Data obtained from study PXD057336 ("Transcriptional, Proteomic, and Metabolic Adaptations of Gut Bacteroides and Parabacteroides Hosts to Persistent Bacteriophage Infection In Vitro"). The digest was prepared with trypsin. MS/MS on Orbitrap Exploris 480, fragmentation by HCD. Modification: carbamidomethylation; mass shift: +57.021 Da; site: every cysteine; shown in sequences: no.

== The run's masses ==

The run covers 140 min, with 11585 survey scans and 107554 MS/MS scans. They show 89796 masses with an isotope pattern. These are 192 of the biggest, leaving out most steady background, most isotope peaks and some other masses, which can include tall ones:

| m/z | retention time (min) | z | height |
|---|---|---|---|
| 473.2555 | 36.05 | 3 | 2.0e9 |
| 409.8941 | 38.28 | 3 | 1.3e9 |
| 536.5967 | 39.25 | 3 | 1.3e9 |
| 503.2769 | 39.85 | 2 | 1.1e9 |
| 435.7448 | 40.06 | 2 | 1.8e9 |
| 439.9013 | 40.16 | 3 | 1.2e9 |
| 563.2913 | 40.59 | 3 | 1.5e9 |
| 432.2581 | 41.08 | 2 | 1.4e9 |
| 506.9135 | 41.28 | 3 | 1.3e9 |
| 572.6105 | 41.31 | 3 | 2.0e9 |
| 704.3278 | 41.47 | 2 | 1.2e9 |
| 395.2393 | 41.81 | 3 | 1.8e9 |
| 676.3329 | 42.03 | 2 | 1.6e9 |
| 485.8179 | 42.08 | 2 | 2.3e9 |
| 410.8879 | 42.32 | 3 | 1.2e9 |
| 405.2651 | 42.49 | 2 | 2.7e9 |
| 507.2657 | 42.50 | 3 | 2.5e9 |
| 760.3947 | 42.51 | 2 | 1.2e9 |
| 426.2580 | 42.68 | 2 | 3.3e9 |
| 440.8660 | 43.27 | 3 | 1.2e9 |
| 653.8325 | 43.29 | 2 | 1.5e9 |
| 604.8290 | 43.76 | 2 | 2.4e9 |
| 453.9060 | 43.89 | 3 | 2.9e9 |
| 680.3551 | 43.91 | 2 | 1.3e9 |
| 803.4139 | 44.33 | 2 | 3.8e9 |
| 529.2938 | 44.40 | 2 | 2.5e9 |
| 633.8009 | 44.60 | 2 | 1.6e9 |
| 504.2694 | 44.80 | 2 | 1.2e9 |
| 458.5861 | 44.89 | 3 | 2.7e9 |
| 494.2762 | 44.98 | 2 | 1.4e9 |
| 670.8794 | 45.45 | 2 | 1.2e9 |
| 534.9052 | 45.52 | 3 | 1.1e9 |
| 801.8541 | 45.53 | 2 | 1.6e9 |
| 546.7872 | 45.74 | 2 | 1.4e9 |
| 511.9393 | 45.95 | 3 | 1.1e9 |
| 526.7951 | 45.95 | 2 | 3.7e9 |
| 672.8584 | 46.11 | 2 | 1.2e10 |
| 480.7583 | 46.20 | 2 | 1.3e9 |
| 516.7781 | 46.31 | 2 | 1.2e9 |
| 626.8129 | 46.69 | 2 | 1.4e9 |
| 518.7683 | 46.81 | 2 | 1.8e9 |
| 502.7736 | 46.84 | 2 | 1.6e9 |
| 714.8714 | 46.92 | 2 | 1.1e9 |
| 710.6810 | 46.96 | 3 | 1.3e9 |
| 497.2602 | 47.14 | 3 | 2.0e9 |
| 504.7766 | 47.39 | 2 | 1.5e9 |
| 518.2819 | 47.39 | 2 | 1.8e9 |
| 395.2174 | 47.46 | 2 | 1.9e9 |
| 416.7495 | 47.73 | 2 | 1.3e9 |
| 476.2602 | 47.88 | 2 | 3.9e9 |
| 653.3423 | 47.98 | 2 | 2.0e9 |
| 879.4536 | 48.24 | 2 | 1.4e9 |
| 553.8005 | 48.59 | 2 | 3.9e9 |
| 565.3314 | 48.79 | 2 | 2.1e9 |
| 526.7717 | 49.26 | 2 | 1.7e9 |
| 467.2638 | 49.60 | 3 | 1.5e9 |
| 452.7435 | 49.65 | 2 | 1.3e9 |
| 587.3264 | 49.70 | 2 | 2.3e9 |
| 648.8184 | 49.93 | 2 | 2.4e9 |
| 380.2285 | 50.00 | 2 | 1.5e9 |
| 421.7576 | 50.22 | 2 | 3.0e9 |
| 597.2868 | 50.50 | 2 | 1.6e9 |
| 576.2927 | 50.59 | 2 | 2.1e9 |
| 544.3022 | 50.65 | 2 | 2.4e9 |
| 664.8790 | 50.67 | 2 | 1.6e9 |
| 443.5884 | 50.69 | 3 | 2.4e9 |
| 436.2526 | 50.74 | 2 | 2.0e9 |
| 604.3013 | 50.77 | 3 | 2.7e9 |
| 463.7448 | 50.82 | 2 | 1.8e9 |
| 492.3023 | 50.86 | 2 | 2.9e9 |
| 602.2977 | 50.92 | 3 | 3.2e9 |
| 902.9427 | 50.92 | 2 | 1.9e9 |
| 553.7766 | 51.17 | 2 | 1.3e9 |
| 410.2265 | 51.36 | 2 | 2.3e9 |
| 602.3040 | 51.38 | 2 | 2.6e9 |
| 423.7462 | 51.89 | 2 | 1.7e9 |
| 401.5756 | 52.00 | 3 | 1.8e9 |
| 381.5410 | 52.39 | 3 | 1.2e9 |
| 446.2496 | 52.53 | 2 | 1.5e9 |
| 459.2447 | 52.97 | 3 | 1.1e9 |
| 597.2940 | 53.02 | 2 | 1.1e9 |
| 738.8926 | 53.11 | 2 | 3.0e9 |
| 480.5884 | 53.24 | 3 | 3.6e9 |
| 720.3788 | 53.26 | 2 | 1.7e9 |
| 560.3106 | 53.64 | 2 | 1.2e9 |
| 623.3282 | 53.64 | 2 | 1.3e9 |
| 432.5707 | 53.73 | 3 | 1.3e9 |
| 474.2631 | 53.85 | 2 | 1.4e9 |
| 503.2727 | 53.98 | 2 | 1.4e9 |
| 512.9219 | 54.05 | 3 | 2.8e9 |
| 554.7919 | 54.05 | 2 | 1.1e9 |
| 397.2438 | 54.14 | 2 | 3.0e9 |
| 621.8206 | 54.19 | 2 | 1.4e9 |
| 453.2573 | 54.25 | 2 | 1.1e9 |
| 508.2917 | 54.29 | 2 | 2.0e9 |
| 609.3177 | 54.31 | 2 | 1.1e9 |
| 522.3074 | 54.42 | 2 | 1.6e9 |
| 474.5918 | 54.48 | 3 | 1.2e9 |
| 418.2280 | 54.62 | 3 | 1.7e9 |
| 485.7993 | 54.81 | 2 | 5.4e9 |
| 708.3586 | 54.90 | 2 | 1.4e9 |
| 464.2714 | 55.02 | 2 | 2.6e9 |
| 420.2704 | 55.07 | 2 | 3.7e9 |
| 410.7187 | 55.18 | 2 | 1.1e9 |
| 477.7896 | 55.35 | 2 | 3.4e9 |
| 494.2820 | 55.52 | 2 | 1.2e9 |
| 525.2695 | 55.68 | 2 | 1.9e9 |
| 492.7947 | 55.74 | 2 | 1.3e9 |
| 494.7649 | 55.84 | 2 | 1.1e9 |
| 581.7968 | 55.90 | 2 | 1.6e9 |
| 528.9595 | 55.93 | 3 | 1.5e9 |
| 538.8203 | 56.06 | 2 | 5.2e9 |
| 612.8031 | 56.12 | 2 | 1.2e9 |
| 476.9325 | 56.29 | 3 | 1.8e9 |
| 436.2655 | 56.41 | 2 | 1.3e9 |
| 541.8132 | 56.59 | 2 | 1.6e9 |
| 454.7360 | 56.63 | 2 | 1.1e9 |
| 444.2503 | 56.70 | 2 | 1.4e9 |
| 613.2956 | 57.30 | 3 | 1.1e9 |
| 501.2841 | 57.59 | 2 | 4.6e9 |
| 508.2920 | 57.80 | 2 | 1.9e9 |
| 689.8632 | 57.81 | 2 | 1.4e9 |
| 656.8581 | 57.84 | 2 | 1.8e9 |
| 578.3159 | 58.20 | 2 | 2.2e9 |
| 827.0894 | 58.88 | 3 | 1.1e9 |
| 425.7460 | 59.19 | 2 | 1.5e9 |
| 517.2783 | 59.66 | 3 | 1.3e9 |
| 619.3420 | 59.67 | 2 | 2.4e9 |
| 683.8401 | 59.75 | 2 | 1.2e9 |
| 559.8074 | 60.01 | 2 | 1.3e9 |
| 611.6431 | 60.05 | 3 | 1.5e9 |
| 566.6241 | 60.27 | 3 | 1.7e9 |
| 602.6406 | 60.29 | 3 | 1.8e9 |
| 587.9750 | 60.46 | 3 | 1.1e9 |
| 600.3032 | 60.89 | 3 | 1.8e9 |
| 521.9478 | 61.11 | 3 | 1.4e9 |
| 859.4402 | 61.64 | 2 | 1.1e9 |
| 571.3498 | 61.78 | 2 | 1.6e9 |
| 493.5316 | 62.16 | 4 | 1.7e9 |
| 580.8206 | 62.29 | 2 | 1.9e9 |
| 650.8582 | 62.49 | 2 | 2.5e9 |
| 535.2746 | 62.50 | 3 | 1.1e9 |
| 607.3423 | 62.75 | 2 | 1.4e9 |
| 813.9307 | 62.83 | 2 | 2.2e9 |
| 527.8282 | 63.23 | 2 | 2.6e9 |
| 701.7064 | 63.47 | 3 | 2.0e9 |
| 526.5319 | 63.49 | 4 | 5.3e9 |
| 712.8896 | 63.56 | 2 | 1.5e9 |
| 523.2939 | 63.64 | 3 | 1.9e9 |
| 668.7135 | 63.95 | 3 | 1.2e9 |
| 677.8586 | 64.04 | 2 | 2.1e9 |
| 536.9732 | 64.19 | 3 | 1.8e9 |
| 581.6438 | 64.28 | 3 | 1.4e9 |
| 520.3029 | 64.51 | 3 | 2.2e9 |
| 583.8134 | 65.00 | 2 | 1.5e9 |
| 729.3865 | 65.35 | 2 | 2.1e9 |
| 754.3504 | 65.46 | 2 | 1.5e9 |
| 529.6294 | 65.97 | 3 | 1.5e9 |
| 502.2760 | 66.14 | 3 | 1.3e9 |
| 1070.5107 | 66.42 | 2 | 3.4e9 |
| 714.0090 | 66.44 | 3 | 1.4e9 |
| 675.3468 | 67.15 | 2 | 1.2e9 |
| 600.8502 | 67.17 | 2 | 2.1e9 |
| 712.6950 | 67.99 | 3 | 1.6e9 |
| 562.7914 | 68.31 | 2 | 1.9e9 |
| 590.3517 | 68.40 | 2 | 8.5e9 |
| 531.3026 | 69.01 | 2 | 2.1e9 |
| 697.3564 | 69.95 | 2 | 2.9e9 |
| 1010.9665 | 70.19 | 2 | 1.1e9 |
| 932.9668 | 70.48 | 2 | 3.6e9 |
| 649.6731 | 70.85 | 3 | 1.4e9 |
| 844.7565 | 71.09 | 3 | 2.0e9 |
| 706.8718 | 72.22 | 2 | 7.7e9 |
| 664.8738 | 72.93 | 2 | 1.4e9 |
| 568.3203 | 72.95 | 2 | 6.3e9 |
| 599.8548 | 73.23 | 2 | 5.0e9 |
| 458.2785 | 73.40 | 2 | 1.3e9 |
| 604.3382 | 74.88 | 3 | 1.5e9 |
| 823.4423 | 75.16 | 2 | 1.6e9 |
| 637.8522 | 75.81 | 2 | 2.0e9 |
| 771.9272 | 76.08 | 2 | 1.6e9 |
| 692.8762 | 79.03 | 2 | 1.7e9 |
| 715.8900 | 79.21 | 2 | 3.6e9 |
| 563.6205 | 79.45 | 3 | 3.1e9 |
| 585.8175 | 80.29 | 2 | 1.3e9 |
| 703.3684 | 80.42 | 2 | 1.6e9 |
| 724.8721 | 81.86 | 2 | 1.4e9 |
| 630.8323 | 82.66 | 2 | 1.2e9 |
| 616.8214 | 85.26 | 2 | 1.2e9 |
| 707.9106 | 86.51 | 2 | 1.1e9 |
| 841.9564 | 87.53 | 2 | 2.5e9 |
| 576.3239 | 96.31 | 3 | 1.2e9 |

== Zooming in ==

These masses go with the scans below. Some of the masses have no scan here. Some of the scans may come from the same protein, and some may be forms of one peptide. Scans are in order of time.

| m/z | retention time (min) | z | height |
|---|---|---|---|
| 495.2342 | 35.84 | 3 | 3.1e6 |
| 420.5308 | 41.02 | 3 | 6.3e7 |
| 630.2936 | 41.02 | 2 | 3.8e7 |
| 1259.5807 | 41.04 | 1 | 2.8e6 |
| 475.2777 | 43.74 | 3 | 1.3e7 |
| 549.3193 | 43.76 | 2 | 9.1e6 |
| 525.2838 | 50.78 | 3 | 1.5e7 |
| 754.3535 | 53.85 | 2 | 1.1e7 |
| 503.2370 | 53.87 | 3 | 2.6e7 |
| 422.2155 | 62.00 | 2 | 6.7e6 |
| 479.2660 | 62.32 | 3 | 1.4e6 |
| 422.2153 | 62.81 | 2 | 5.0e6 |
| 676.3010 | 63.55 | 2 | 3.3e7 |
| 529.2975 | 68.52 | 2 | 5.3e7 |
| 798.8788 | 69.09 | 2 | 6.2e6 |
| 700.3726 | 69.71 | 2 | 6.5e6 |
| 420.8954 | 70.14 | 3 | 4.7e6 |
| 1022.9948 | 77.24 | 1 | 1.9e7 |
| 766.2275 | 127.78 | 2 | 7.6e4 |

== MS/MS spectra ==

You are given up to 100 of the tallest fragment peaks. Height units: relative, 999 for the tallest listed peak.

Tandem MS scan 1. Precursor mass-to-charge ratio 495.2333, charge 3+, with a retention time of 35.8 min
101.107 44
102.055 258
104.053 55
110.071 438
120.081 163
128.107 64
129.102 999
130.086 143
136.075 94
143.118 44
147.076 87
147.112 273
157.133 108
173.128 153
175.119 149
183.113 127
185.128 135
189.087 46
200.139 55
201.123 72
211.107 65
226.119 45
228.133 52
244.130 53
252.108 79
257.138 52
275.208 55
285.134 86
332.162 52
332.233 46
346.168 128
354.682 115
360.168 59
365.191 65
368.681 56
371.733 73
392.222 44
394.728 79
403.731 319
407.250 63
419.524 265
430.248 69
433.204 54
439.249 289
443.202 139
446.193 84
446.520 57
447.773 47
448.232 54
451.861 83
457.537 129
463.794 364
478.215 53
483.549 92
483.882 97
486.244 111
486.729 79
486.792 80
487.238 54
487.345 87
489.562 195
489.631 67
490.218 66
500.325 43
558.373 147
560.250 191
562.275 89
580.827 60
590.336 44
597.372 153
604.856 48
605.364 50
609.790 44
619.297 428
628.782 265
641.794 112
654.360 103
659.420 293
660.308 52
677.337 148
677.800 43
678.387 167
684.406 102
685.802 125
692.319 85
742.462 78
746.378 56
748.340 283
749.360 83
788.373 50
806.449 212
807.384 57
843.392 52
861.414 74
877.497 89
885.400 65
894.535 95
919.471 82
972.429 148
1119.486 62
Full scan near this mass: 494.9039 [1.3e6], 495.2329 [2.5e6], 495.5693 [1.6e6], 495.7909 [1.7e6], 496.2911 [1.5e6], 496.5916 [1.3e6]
Interpreted peaks: 175.119 (y1), 448.232 (y3), 562.275 (y4), 619.297 (y5), 748.340 (y6), 885.400 (y7), 443.202 (y7^2), 972.429 (y8), 560.250 (y9^2), 628.782 (y10^2), 419.524 (y10^3), 685.802 (y11^2), 457.537 (y11^3), 228.133 (b2), 365.191 (b3), 368.681 (b6^2), 433.204 (b7^2), 211.107 (b2-NH3), 360.168 (b6-NH3^2), 200.139 (a2), 489.562 (parent-NH3^3), 102.055 (immonium E), 110.071 (immonium H), 120.081 (immonium F)
Shortlist:
  LNHFSHEGNCIR, 0.99
Likely also present: LAM[+15.9949]TAAIRK, charge 2, m/z 495.79; its peaks: 147.112 (y1), 185.128 (b2), 332.162 (b3), 558.373 (y5), 659.420 (y6), 806.449 (y7)

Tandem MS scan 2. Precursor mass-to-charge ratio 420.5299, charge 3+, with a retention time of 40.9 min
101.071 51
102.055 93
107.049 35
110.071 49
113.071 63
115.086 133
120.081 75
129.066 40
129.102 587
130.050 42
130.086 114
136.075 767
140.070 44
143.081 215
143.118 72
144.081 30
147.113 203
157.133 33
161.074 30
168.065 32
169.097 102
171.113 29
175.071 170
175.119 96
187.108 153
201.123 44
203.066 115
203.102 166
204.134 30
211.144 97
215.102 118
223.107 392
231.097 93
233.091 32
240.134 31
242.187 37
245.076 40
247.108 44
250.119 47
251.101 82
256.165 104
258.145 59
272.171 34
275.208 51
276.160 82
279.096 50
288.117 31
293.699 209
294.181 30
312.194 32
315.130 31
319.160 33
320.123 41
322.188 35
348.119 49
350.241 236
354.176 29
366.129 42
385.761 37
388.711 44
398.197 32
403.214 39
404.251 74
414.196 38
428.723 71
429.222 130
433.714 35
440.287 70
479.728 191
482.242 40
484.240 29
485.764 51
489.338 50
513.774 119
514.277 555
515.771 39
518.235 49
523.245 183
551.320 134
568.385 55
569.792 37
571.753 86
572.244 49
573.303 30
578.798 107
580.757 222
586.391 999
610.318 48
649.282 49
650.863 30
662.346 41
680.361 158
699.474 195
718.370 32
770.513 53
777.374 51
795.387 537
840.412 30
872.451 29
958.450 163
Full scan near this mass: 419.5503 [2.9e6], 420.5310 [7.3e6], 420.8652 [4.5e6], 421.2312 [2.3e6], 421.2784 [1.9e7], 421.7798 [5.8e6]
Interpreted peaks: 147.113 (y1), 404.251 (y3), 551.320 (y4), 680.361 (y5), 795.387 (y6), 398.197 (y6^2), 958.450 (y7), 479.728 (y7^2), 523.245 (y8^2), 580.757 (y9^2), 215.102 (b2), 129.102 (y1-H2O), 130.086 (y1-NH3), 258.145 (y2-H2O), 662.346 (y5-H2O), 777.374 (y6-H2O), 571.753 (y9-H2O^2), 572.244 (y9-NH3^2), 187.108 (a2), 348.119 (int DSY-H2O), 366.129 (int DSY), 102.055 (immonium E), 120.081 (immonium F), 136.075 (immonium Y)
Shortlist:
  VDSYDEFKEK, 0.99
Likely also present: AALPTLKK, charge 2, m/z 421.28; its peaks: 143.081 (b2), 256.165 (b3), 275.208 (y2), 489.338 (y4), 586.391 (y5), 699.474 (y6), 770.513 (y7)

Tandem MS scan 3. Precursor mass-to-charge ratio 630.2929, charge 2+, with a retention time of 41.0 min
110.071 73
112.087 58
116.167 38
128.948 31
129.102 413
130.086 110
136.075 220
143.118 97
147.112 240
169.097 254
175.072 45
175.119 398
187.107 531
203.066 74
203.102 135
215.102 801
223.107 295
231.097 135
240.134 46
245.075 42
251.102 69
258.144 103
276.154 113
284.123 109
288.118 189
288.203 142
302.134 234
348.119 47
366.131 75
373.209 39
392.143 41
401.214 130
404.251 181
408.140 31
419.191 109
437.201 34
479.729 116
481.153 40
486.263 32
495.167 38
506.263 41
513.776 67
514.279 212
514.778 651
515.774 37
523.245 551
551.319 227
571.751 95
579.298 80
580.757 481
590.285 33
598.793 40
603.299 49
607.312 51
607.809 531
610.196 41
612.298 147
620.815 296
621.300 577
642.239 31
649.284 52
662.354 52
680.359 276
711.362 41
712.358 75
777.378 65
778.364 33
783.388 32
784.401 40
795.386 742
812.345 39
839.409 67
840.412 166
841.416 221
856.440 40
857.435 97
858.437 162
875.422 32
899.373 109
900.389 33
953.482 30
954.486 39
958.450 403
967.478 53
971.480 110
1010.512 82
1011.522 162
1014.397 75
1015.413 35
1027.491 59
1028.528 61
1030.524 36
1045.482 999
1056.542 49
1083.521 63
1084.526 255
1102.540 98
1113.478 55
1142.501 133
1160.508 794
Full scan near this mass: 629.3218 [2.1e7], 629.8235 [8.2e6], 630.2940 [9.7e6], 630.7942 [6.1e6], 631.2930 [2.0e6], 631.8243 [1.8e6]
The same neutral mass as scan 2, in a different charge state and at about the same time. Shared peaks include scan 2's y3, y4, y5, y6, y7, y7^2, y8^2 and y9^2.
Interpreted peaks: 147.112 (y1), 276.154 (y2), 404.251 (y3), 551.319 (y4), 680.359 (y5), 795.386 (y6), 958.450 (y7), 479.729 (y7^2), 1045.482 (y8), 523.245 (y8^2), 1160.508 (y9), 580.757 (y9^2), 215.102 (b2), 302.134 (b3), 1113.478 (b9), 129.102 (y1-H2O), 130.086 (y1-NH3), 258.144 (y2-H2O), 662.354 (y5-H2O), 777.378 (y6-H2O), 778.364 (y6-NH3), 1142.501 (y9-H2O), 571.751 (y9-H2O^2), 284.123 (b3-H2O), 187.107 (a2), 175.072 (int DS-CO), 203.066 (int DS), 223.107 (int SY-CO), 245.075 (int DE), 251.102 (int SY), 348.119 (int DSY-H2O), 366.131 (int DSY), 392.143 (int DEF), 408.140 (int YDE), 481.153 (int DSYD), 136.075 (immonium Y)
Shortlist:
  VDSYDEFKEK, 0.99

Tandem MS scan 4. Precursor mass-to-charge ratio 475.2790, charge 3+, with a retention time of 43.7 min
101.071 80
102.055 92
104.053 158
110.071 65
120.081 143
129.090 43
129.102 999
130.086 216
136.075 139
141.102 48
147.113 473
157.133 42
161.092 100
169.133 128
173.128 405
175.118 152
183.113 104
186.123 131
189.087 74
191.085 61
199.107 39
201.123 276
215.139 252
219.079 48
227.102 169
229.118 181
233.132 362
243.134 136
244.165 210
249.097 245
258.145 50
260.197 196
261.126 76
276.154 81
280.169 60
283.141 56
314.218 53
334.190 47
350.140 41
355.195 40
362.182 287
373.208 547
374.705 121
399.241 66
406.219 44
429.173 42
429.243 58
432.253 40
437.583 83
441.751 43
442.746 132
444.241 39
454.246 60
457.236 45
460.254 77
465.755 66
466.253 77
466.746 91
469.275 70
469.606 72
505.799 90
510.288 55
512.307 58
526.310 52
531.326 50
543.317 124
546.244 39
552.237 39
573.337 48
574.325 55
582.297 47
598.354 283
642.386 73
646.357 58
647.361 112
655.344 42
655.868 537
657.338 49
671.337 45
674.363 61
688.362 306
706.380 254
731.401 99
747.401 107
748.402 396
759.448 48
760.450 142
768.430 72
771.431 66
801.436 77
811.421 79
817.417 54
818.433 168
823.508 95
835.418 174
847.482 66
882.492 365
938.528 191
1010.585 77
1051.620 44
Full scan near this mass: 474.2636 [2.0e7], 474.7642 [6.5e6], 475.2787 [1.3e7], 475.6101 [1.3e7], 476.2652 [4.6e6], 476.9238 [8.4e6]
Interpreted peaks: 147.113 (y1), 276.154 (y2), 373.208 (y3), 543.317 (y5), 882.492 (y8), 441.751 (y8^2), 1010.585 (y9), 505.799 (y9^2), 598.354 (y11^2), 399.241 (y11^3), 655.868 (y12^2), 437.583 (y12^3), 229.118 (b2), 768.430 (b7), 938.528 (b9), 1051.620 (b10), 526.310 (b10^2), 129.102 (y1-H2O), 130.086 (y1-NH3), 355.195 (y3-H2O), 647.361 (y12-NH3^2), 199.107 (b4-NH3^2), 432.253 (b8-H2O^2), 201.123 (a2), 258.145 (a3), 469.275 (parent-H2O^3), 469.606 (parent-NH3^3), 314.218 (int GKK), 429.243 (int DGKK), 510.288 (int PEIGI), 102.055 (immonium E)
Shortlist:
  LDGKKPEIGIPEK, 0.99
Likely also present: MSGTIGVER, charge 2, m/z 475.24; its peaks: 175.118 (y1), 219.079 (b2), 460.254 (y4), 573.337 (y5), 731.401 (y7), 818.433 (y8)

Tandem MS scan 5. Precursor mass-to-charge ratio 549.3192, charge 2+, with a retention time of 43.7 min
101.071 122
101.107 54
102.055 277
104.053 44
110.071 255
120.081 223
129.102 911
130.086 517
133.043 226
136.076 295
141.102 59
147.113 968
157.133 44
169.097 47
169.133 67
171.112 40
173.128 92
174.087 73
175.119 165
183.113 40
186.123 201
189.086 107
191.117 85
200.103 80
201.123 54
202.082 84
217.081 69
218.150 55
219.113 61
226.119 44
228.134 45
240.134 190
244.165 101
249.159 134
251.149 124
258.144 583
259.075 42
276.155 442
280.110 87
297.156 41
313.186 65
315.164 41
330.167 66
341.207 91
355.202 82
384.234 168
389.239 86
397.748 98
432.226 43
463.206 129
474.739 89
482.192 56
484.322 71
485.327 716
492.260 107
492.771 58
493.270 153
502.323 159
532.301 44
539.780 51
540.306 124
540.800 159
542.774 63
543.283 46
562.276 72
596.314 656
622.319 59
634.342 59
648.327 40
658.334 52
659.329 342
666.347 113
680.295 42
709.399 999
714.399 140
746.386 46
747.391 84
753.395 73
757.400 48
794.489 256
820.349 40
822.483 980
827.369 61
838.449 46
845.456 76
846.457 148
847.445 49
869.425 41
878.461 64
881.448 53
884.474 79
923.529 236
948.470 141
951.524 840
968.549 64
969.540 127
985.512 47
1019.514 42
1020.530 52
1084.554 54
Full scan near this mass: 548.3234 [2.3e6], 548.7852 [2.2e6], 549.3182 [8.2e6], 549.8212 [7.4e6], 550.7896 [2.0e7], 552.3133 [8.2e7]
Interpreted peaks: 147.113 (y1), 276.155 (y2), 389.239 (y3), 502.323 (y4), 714.399 (y6), 228.134 (b2), 384.234 (b3), 596.314 (b5), 709.399 (b6), 355.202 (b6^2), 822.483 (b7), 951.524 (b8), 129.102 (y1-H2O), 130.086 (y1-NH3), 258.144 (y2-H2O), 794.489 (a7), 923.529 (a8), 540.800 (parent-NH3^2), 101.107 (immonium K), 102.055 (immonium E)
Shortlist:
  LNRPDLIEK, 0.99
Likely also present: TNEHPTFCPVCQR, charge 3, m/z 549.24; its peaks: 175.119 (y1), 463.206 (y3), 562.276 (y4), 659.329 (y5), 680.295 (b6), 827.369 (b7)

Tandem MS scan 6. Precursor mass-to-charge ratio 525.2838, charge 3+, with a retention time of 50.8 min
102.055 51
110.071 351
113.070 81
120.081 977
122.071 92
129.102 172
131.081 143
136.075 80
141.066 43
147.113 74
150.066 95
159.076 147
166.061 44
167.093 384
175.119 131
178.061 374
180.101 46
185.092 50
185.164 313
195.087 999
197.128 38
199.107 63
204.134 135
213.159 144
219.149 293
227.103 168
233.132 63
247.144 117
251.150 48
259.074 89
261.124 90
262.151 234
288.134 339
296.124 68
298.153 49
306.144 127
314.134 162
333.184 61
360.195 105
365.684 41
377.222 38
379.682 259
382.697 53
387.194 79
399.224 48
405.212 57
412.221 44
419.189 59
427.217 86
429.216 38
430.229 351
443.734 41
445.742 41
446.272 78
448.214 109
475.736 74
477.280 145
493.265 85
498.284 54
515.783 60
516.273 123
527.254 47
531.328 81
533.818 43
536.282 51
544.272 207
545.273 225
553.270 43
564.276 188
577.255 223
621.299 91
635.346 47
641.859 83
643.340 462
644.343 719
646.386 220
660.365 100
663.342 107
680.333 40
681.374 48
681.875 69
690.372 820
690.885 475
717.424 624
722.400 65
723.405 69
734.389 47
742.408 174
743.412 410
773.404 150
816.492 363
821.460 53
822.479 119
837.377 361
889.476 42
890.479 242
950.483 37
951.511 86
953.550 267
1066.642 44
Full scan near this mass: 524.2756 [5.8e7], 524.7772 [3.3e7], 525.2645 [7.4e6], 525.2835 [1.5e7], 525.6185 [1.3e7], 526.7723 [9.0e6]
Interpreted peaks: 175.119 (y1), 262.151 (y2), 333.184 (y3), 446.272 (y4), 646.386 (y6), 717.424 (y7), 816.492 (y8), 953.550 (y9), 477.280 (y9^2), 1066.642 (y10), 533.818 (y10^2), 641.859 (y12^2), 195.087 (b2), 621.299 (b6), 379.682 (b7^2), 429.216 (b8^2), 681.374 (y13-H2O^2), 681.875 (y13-NH3^2), 167.093 (a2), 296.124 (int PSE-H2O), 314.134 (int PSE), 427.217 (int PSEI), 564.276 (int PSEIH), 663.342 (int PSEIHV), 102.055 (immonium E), 110.071 (immonium H)
Shortlist:
  GHPSEIHVASIIASR, 0.99
Likely also present: GTFVVNPEGK, charge 2, m/z 524.28; its peaks: 147.113 (y1), 159.076 (b2), 204.134 (y2), 306.144 (b3), 405.212 (b4), 430.229 (y4), 544.272 (y5), 643.340 (y6), 742.408 (y7), 889.476 (y8)

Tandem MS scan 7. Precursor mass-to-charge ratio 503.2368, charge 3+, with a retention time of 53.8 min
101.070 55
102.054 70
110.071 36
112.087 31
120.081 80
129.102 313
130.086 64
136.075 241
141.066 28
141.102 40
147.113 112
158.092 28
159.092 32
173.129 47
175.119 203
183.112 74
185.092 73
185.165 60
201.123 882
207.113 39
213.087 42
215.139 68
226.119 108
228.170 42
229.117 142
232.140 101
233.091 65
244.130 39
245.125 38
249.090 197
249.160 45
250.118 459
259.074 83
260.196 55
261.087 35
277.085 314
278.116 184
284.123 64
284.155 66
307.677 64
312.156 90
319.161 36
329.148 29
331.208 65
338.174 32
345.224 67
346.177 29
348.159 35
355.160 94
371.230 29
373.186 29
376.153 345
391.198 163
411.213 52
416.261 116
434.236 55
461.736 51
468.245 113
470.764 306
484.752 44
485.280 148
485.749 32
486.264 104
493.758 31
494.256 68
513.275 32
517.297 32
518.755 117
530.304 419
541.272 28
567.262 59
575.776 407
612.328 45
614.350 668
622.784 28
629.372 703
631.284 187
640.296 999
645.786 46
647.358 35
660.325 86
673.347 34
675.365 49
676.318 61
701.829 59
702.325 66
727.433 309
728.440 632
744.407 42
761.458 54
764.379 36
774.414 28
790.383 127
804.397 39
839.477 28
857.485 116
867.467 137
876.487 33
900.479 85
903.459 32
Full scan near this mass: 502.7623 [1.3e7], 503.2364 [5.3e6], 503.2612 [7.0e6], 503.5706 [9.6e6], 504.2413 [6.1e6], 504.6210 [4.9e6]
Interpreted peaks: 175.119 (y1), 411.213 (y6^2), 461.736 (y7^2), 518.755 (y8^2), 575.776 (y9^2), 640.296 (y10^2), 229.117 (b2), 158.092 (y1-NH3), 673.347 (y5-NH3), 567.262 (y9-NH3^2), 201.123 (a2), 102.054 (immonium E), 112.087 (immonium R-NH3)
Shortlist:
  DLENNTMEVMRR, 0.99
Likely also present: M[+15.9949]EVVNALGR, charge 2, m/z 502.76; its peaks: 232.140 (y2), 277.085 (b2), 345.224 (y3), 376.153 (b3), 416.261 (y4), 530.304 (y5), 629.372 (y6), 728.440 (y7), 857.485 (y8)

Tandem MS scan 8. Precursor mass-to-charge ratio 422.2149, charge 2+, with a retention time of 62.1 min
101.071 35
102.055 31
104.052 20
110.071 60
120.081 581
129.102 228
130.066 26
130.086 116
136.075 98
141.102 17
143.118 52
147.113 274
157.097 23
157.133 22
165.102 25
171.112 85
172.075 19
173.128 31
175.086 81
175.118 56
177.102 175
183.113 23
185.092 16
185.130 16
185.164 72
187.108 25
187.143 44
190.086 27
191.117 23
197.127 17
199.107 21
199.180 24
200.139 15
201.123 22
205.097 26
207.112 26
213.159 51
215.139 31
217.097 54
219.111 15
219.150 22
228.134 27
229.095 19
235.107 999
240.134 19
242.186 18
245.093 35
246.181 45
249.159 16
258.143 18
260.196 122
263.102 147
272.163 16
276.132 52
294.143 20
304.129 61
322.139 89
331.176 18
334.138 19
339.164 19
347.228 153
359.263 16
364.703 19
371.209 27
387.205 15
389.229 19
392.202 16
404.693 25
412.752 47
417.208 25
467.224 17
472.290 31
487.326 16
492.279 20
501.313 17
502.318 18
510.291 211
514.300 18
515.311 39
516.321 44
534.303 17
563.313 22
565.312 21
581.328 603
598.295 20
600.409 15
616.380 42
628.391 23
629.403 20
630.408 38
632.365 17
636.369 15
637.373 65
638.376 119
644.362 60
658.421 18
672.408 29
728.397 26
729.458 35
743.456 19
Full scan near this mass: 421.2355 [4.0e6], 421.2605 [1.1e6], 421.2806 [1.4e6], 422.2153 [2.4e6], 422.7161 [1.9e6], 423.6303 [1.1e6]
Interpreted peaks: 147.113 (y1), 260.196 (y2), 347.228 (y3), 510.291 (y4), 581.328 (y5), 728.397 (y6), 364.703 (y6^2), 263.102 (b2), 334.138 (b3), 129.102 (y1-H2O), 130.086 (y1-NH3), 242.186 (y2-H2O), 492.279 (y4-H2O), 563.313 (y5-H2O), 245.093 (b2-H2O), 235.107 (a2), 173.128 (int SL-CO), 183.113 (int SL-H2O), 191.117 (int FA-CO), 201.123 (int SL), 219.111 (int FA), 304.129 (int AYS-H2O), 322.139 (int AYS), 120.081 (immonium F), 136.075 (immonium Y)
Shortlist:
  DFAYSLK, 0.99

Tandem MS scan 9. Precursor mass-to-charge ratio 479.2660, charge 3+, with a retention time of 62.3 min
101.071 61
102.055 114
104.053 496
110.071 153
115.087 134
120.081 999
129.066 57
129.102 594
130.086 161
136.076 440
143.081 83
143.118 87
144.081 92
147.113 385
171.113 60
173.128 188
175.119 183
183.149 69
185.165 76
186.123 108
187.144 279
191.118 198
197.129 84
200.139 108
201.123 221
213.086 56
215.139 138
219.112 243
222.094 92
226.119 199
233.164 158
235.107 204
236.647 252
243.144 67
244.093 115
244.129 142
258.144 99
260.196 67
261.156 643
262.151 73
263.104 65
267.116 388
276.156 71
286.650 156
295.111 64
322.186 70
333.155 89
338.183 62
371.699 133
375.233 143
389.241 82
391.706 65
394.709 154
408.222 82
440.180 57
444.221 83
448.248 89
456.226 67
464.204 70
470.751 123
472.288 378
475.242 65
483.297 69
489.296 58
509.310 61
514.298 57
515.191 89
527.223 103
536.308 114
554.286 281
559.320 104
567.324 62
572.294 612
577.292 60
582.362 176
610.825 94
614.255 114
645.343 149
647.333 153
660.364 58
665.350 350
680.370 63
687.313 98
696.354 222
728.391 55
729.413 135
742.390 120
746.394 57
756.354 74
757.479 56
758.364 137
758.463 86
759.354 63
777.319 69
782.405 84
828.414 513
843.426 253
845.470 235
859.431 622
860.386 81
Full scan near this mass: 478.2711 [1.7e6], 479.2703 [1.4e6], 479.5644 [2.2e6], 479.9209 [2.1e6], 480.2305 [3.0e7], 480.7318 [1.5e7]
Interpreted peaks: 175.119 (y1), 338.183 (y2), 475.242 (y3), 645.343 (y5), 782.405 (y6), 391.706 (y6^2), 448.248 (y7^2), 554.286 (y9^2), 610.825 (y10^2), 215.139 (b2), 197.129 (b2-H2O), 187.144 (a2), 110.071 (immonium H), 136.076 (immonium Y)
Shortlist:
  ITIPDIHGIHYR via the M+1 peak, 0.90

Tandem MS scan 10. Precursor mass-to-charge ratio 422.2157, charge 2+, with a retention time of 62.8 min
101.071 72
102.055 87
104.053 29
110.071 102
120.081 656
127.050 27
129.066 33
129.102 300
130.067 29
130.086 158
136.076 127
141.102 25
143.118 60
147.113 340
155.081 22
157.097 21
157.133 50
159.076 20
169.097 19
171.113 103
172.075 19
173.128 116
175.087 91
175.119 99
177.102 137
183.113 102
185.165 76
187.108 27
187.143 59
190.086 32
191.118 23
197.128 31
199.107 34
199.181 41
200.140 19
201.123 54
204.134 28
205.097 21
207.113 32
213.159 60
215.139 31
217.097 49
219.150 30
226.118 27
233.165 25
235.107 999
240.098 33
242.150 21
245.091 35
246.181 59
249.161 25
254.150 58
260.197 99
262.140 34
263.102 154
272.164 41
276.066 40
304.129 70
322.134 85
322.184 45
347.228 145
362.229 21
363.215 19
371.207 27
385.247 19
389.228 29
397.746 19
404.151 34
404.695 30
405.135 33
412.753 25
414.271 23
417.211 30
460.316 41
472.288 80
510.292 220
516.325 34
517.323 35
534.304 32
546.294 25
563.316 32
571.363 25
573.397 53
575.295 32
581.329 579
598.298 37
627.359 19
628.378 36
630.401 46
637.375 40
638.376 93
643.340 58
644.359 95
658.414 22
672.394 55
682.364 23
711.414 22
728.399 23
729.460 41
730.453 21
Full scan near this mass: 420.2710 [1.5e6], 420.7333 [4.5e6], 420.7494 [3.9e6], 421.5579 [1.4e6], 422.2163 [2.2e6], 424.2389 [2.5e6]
The same precursor as scan 8. Recurring here: scan 8's b2, y1, y2, y3, y4, y5 and y6.
Interpreted peaks: 147.113 (y1), 260.197 (y2), 347.228 (y3), 510.292 (y4), 581.329 (y5), 728.399 (y6), 263.102 (b2), 129.102 (y1-H2O), 130.086 (y1-NH3), 563.316 (y5-H2O), 245.091 (b2-H2O), 235.107 (a2), 173.128 (int SL-CO), 183.113 (int SL-H2O), 201.123 (int SL), 120.081 (immonium F), 136.076 (immonium Y)
Shortlist:
  DFAYSLK, 0.99

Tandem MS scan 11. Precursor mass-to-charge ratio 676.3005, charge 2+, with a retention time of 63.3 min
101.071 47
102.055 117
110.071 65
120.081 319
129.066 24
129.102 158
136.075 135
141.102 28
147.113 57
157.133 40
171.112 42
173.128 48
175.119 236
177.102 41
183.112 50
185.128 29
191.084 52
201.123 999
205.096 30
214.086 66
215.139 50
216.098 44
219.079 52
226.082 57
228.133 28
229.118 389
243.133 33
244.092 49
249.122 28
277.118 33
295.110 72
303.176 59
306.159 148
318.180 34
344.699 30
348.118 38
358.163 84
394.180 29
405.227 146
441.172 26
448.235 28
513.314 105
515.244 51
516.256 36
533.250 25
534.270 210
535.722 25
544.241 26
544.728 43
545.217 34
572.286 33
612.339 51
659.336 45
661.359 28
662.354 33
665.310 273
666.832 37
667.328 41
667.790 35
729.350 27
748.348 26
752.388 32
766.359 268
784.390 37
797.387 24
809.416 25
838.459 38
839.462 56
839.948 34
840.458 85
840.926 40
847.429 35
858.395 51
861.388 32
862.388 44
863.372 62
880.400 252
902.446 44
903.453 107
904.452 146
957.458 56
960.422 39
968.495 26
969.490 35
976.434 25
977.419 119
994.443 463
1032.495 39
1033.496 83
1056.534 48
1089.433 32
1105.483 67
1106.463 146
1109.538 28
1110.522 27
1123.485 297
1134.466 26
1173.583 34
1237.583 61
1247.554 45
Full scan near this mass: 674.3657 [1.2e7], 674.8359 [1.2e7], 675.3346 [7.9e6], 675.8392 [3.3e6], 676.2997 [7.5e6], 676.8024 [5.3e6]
Interpreted peaks: 175.119 (y1), 306.159 (y2), 405.227 (y3), 534.270 (y4), 665.310 (y5), 766.359 (y6), 880.400 (y7), 994.443 (y8), 1123.485 (y9), 229.118 (b2), 358.163 (b3), 516.256 (y4-H2O), 748.348 (y6-H2O), 862.388 (y7-H2O), 863.372 (y7-NH3), 976.434 (y8-H2O), 977.419 (y8-NH3), 1105.483 (y9-H2O), 1106.463 (y9-NH3), 201.123 (a2), 667.790 (parent-NH3^2), 215.139 (int LE-CO), 216.098 (int NT), 226.082 (int EN-H2O), 243.133 (int LE), 244.092 (int EN), 102.055 (immonium E)
Shortlist:
  DLENNTMEVMR, 0.99

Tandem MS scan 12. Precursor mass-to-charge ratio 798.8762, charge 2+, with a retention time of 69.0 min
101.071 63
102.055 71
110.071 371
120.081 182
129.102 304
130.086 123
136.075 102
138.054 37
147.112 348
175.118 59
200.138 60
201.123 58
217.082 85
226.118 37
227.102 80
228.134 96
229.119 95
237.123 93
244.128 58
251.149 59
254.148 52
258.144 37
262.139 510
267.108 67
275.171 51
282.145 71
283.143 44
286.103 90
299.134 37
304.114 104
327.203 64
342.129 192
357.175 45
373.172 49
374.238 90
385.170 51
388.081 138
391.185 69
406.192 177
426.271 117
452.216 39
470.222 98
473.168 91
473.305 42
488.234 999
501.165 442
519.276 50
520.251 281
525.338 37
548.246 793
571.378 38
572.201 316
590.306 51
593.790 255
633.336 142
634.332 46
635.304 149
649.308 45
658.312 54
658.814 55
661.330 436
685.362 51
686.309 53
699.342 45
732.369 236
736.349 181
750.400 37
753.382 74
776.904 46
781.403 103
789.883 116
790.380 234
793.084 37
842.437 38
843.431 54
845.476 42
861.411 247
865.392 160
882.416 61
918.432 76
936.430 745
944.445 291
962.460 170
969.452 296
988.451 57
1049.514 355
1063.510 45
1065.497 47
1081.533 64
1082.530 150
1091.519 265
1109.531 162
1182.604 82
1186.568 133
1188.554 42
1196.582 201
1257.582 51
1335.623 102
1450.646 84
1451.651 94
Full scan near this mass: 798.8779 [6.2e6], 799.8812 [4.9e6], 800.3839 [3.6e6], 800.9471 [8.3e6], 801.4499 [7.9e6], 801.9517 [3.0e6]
Interpreted peaks: 147.112 (y1), 262.139 (y2), 391.185 (y3), 488.234 (y4), 635.304 (y5), 736.349 (y6), 865.392 (y7), 936.430 (y8), 1049.514 (y9), 1186.568 (y10), 593.790 (y10^2), 658.312 (y11^2), 282.145 (b3), 548.246 (b5), 661.330 (b6), 732.369 (b7), 861.411 (b8), 962.460 (b9), 1109.531 (b10), 1335.623 (b12), 1450.646 (b13), 129.102 (y1-H2O), 130.086 (y1-NH3), 244.128 (y2-H2O), 373.172 (y3-H2O), 470.222 (y4-H2O), 649.308 (y11-H2O^2), 944.445 (b9-H2O), 1091.519 (b10-H2O), 254.148 (a3), 520.251 (a5), 633.336 (a6), 1081.533 (a10), 201.123 (int VE-CO), 227.102 (int PE), 229.119 (int VE), 251.149 (int HI), 267.108 (int EH), 342.129 (int PED), 101.071 (immonium Q), 102.055 (immonium E), 110.071 (immonium H), 120.081 (immonium F), 658.814 (y11^2 isotope), 1451.651 (b13 isotope)
Shortlist:
  [-17.0265]-QAVEHIAETFPEDK, 0.99

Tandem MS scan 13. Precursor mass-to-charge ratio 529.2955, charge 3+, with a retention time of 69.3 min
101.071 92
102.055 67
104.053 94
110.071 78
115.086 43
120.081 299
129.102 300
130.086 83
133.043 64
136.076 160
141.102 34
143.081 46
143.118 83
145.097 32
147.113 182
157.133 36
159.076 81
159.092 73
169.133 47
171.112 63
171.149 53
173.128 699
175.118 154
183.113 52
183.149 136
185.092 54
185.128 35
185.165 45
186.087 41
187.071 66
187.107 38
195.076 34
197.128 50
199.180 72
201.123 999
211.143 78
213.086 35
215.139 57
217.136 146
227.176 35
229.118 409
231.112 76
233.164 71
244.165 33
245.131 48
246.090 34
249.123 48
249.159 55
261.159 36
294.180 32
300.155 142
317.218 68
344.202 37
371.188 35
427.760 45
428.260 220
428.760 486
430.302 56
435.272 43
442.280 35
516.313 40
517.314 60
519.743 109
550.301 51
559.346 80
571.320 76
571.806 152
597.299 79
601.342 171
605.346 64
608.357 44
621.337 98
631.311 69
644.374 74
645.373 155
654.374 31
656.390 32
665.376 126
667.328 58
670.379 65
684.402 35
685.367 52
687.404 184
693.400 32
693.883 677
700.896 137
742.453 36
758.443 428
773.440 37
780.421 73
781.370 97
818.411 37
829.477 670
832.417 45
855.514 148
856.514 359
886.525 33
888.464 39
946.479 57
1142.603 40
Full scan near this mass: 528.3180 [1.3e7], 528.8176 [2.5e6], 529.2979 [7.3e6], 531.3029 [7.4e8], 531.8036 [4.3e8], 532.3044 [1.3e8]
Interpreted peaks: 147.113 (y1), 261.159 (y2), 442.280 (b4), 571.320 (b5), 670.379 (b6), 855.514 (b8), 428.260 (b8^2), 129.102 (y1-H2O), 130.086 (y1-NH3), 145.097 (a2), 101.071 (immonium Q), 102.055 (immonium E)
Shortlist:
  TARLEVKGEVNQNK, 0.25

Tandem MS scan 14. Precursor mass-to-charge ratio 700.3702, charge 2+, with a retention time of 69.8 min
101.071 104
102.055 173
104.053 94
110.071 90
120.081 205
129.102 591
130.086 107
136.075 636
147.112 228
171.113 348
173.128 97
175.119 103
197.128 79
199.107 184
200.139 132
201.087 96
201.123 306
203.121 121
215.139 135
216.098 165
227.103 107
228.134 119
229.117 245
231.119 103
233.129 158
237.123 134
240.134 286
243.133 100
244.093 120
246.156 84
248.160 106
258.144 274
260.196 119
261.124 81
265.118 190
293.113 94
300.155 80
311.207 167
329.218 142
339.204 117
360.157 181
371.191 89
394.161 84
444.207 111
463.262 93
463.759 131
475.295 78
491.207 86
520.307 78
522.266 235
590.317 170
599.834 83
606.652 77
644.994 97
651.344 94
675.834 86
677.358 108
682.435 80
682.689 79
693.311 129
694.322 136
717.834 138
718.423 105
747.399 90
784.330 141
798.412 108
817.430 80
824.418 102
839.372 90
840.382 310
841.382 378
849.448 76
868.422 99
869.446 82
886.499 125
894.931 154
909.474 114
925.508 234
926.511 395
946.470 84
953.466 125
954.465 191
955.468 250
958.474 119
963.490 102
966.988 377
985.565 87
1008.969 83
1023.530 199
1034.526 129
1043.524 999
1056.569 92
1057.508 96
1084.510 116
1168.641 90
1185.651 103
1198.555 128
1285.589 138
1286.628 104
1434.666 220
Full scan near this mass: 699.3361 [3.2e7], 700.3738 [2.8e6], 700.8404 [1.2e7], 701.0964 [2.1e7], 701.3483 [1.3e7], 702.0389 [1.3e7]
Interpreted peaks: 147.112 (y1), 260.196 (y2), 817.430 (y7), 946.470 (y8), 1043.524 (y9), 522.266 (y9^2), 171.113 (b2), 258.144 (b3), 129.102 (y1-H2O), 130.086 (y1-NH3), 240.134 (b3-H2O), 339.204 (b4-H2O), 300.155 (int ADL), 102.055 (immonium E)
Shortlist:
  IGSVPELEEADLK, 0.99

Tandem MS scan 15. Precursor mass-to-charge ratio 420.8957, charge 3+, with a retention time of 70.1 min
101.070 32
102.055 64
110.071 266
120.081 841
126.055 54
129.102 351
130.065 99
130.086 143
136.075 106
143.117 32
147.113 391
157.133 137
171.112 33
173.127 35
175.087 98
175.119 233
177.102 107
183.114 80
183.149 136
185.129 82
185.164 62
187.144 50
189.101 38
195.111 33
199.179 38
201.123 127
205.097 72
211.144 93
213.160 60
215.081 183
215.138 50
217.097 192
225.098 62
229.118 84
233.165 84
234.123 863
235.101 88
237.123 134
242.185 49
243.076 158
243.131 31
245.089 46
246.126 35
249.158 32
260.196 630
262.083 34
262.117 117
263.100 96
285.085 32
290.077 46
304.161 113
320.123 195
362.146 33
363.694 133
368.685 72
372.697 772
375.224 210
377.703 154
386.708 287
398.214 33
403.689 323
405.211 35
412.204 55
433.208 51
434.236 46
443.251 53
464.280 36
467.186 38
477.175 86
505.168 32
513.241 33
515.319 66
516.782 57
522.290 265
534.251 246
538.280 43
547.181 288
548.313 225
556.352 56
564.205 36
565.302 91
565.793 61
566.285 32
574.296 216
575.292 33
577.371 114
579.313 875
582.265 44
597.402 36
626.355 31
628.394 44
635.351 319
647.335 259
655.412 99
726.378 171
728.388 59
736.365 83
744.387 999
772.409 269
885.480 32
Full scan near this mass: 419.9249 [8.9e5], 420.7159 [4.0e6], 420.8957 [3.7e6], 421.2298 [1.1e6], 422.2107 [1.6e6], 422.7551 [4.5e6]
Interpreted peaks: 175.119 (y1), 548.313 (y4), 635.351 (y5), 772.409 (y6), 386.708 (y6^2), 443.251 (y7^2), 516.782 (y8^2), 574.296 (y9^2), 229.118 (b2), 434.236 (y3-NH3), 377.703 (y6-H2O^2), 201.123 (a2), 513.241 (int DFIH), 110.071 (immonium H), 120.081 (immonium F), 136.075 (immonium Y)
Shortlist:
  LDFIHSPYIR, 0.99
Likely also present: NFGFDLK, charge 2, m/z 420.72; its peaks: 147.113 (y1), 260.196 (y2), 262.117 (b2), 375.224 (y3), 522.290 (y4), 579.313 (y5), 726.378 (y6)

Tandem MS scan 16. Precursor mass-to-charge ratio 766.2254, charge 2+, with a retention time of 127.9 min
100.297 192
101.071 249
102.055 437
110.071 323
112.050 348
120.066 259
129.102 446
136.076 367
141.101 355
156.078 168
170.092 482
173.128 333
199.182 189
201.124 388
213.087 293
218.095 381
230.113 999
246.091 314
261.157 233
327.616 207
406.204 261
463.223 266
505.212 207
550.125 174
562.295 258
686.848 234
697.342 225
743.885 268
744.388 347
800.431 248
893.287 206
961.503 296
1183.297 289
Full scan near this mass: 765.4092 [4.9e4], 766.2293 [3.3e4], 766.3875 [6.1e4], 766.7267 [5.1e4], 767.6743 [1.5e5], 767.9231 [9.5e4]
Interpreted peaks: no assignments
Shortlist: none found

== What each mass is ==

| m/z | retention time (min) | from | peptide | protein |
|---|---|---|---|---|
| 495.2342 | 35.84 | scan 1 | LNHFSHEGNCIR | histidine kinase (A0A414L2X3) |
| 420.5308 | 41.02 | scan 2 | VDSYDEFKEK | proS |
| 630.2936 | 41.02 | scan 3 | VDSYDEFKEK | proS |
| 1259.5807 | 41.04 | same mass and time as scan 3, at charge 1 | VDSYDEFKEK | proS |
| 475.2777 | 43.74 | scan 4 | LDGKKPEIGIPEK | Thiol-disulfide oxidoreductase ResA (A0A6N2WHW9) |
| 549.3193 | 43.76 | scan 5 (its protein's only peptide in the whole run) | LNRPDLIEK | AGE family epimerase/isomerase (A0AAQ0LQP1) (rests on one peptide) |
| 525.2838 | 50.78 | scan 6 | GHPSEIHVASIIASR | Uracil phosphoribosyltransferase (A0A415AEZ2) |
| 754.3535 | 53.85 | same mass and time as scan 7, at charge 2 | DLENNTMEVMRR | proS |
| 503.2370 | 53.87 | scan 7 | DLENNTMEVMRR | proS |
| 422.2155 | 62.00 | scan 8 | DFAYSLK | Uracil phosphoribosyltransferase (A0A415AEZ2) |
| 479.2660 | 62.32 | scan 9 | ITIPDIHGIHYR via the M+1 peak | Thiol-disulfide oxidoreductase ResA (A0A6N2WHW9) |
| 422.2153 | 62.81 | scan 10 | DFAYSLK | Uracil phosphoribosyltransferase (A0A415AEZ2) |
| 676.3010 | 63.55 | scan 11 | DLENNTMEVMR | proS |
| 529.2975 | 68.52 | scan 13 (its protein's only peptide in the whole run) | TARLEVKGEVNQNK (only a guess) | Transglutaminase domain-containing protein (A0A412YBE4), if the peptide is right (rests on one peptide) |
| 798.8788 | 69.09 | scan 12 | [-17.0265]-QAVEHIAETFPEDK | Uracil phosphoribosyltransferase (A0A415AEZ2) |
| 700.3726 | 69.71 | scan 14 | IGSVPELEEADLK | histidine kinase (A0A414L2X3) |
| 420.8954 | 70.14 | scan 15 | LDFIHSPYIR | Thiol-disulfide oxidoreductase ResA (A0A6N2WHW9) |
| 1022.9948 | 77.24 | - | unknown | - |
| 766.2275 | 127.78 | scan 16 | unknown | - |

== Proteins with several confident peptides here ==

- Scans 1 and 14: 2 peptides of histidine kinase (DW712_20085, A0A414L2X3, Bacteroides intestinalis). These scans cover residues 106-117 and 229-241 of its 380 residues.
- Scans 2, 3, 7 and 11: 3 peptides of Proline--tRNA ligase (proS, A0A412XRI2, Bacteroides intestinalis). These scans cover residues 370-381 and 424-433 of its 497 residues.
- Scans 4, 9 and 15: 3 peptides of Thiol-disulfide oxidoreductase ResA (resA_6, A0A6N2WHW9, Bacteroides intestinalis). These scans cover residues 136-148, 387-396 and 553-564 of its 614 residues.
- Scans 6, 8, 10 and 12: 3 peptides of Uracil phosphoribosyltransferase (DWX27_16425, A0A415AEZ2, Bacteroides intestinalis). These scans cover residues 50-56 and 155-183 of its 217 residues.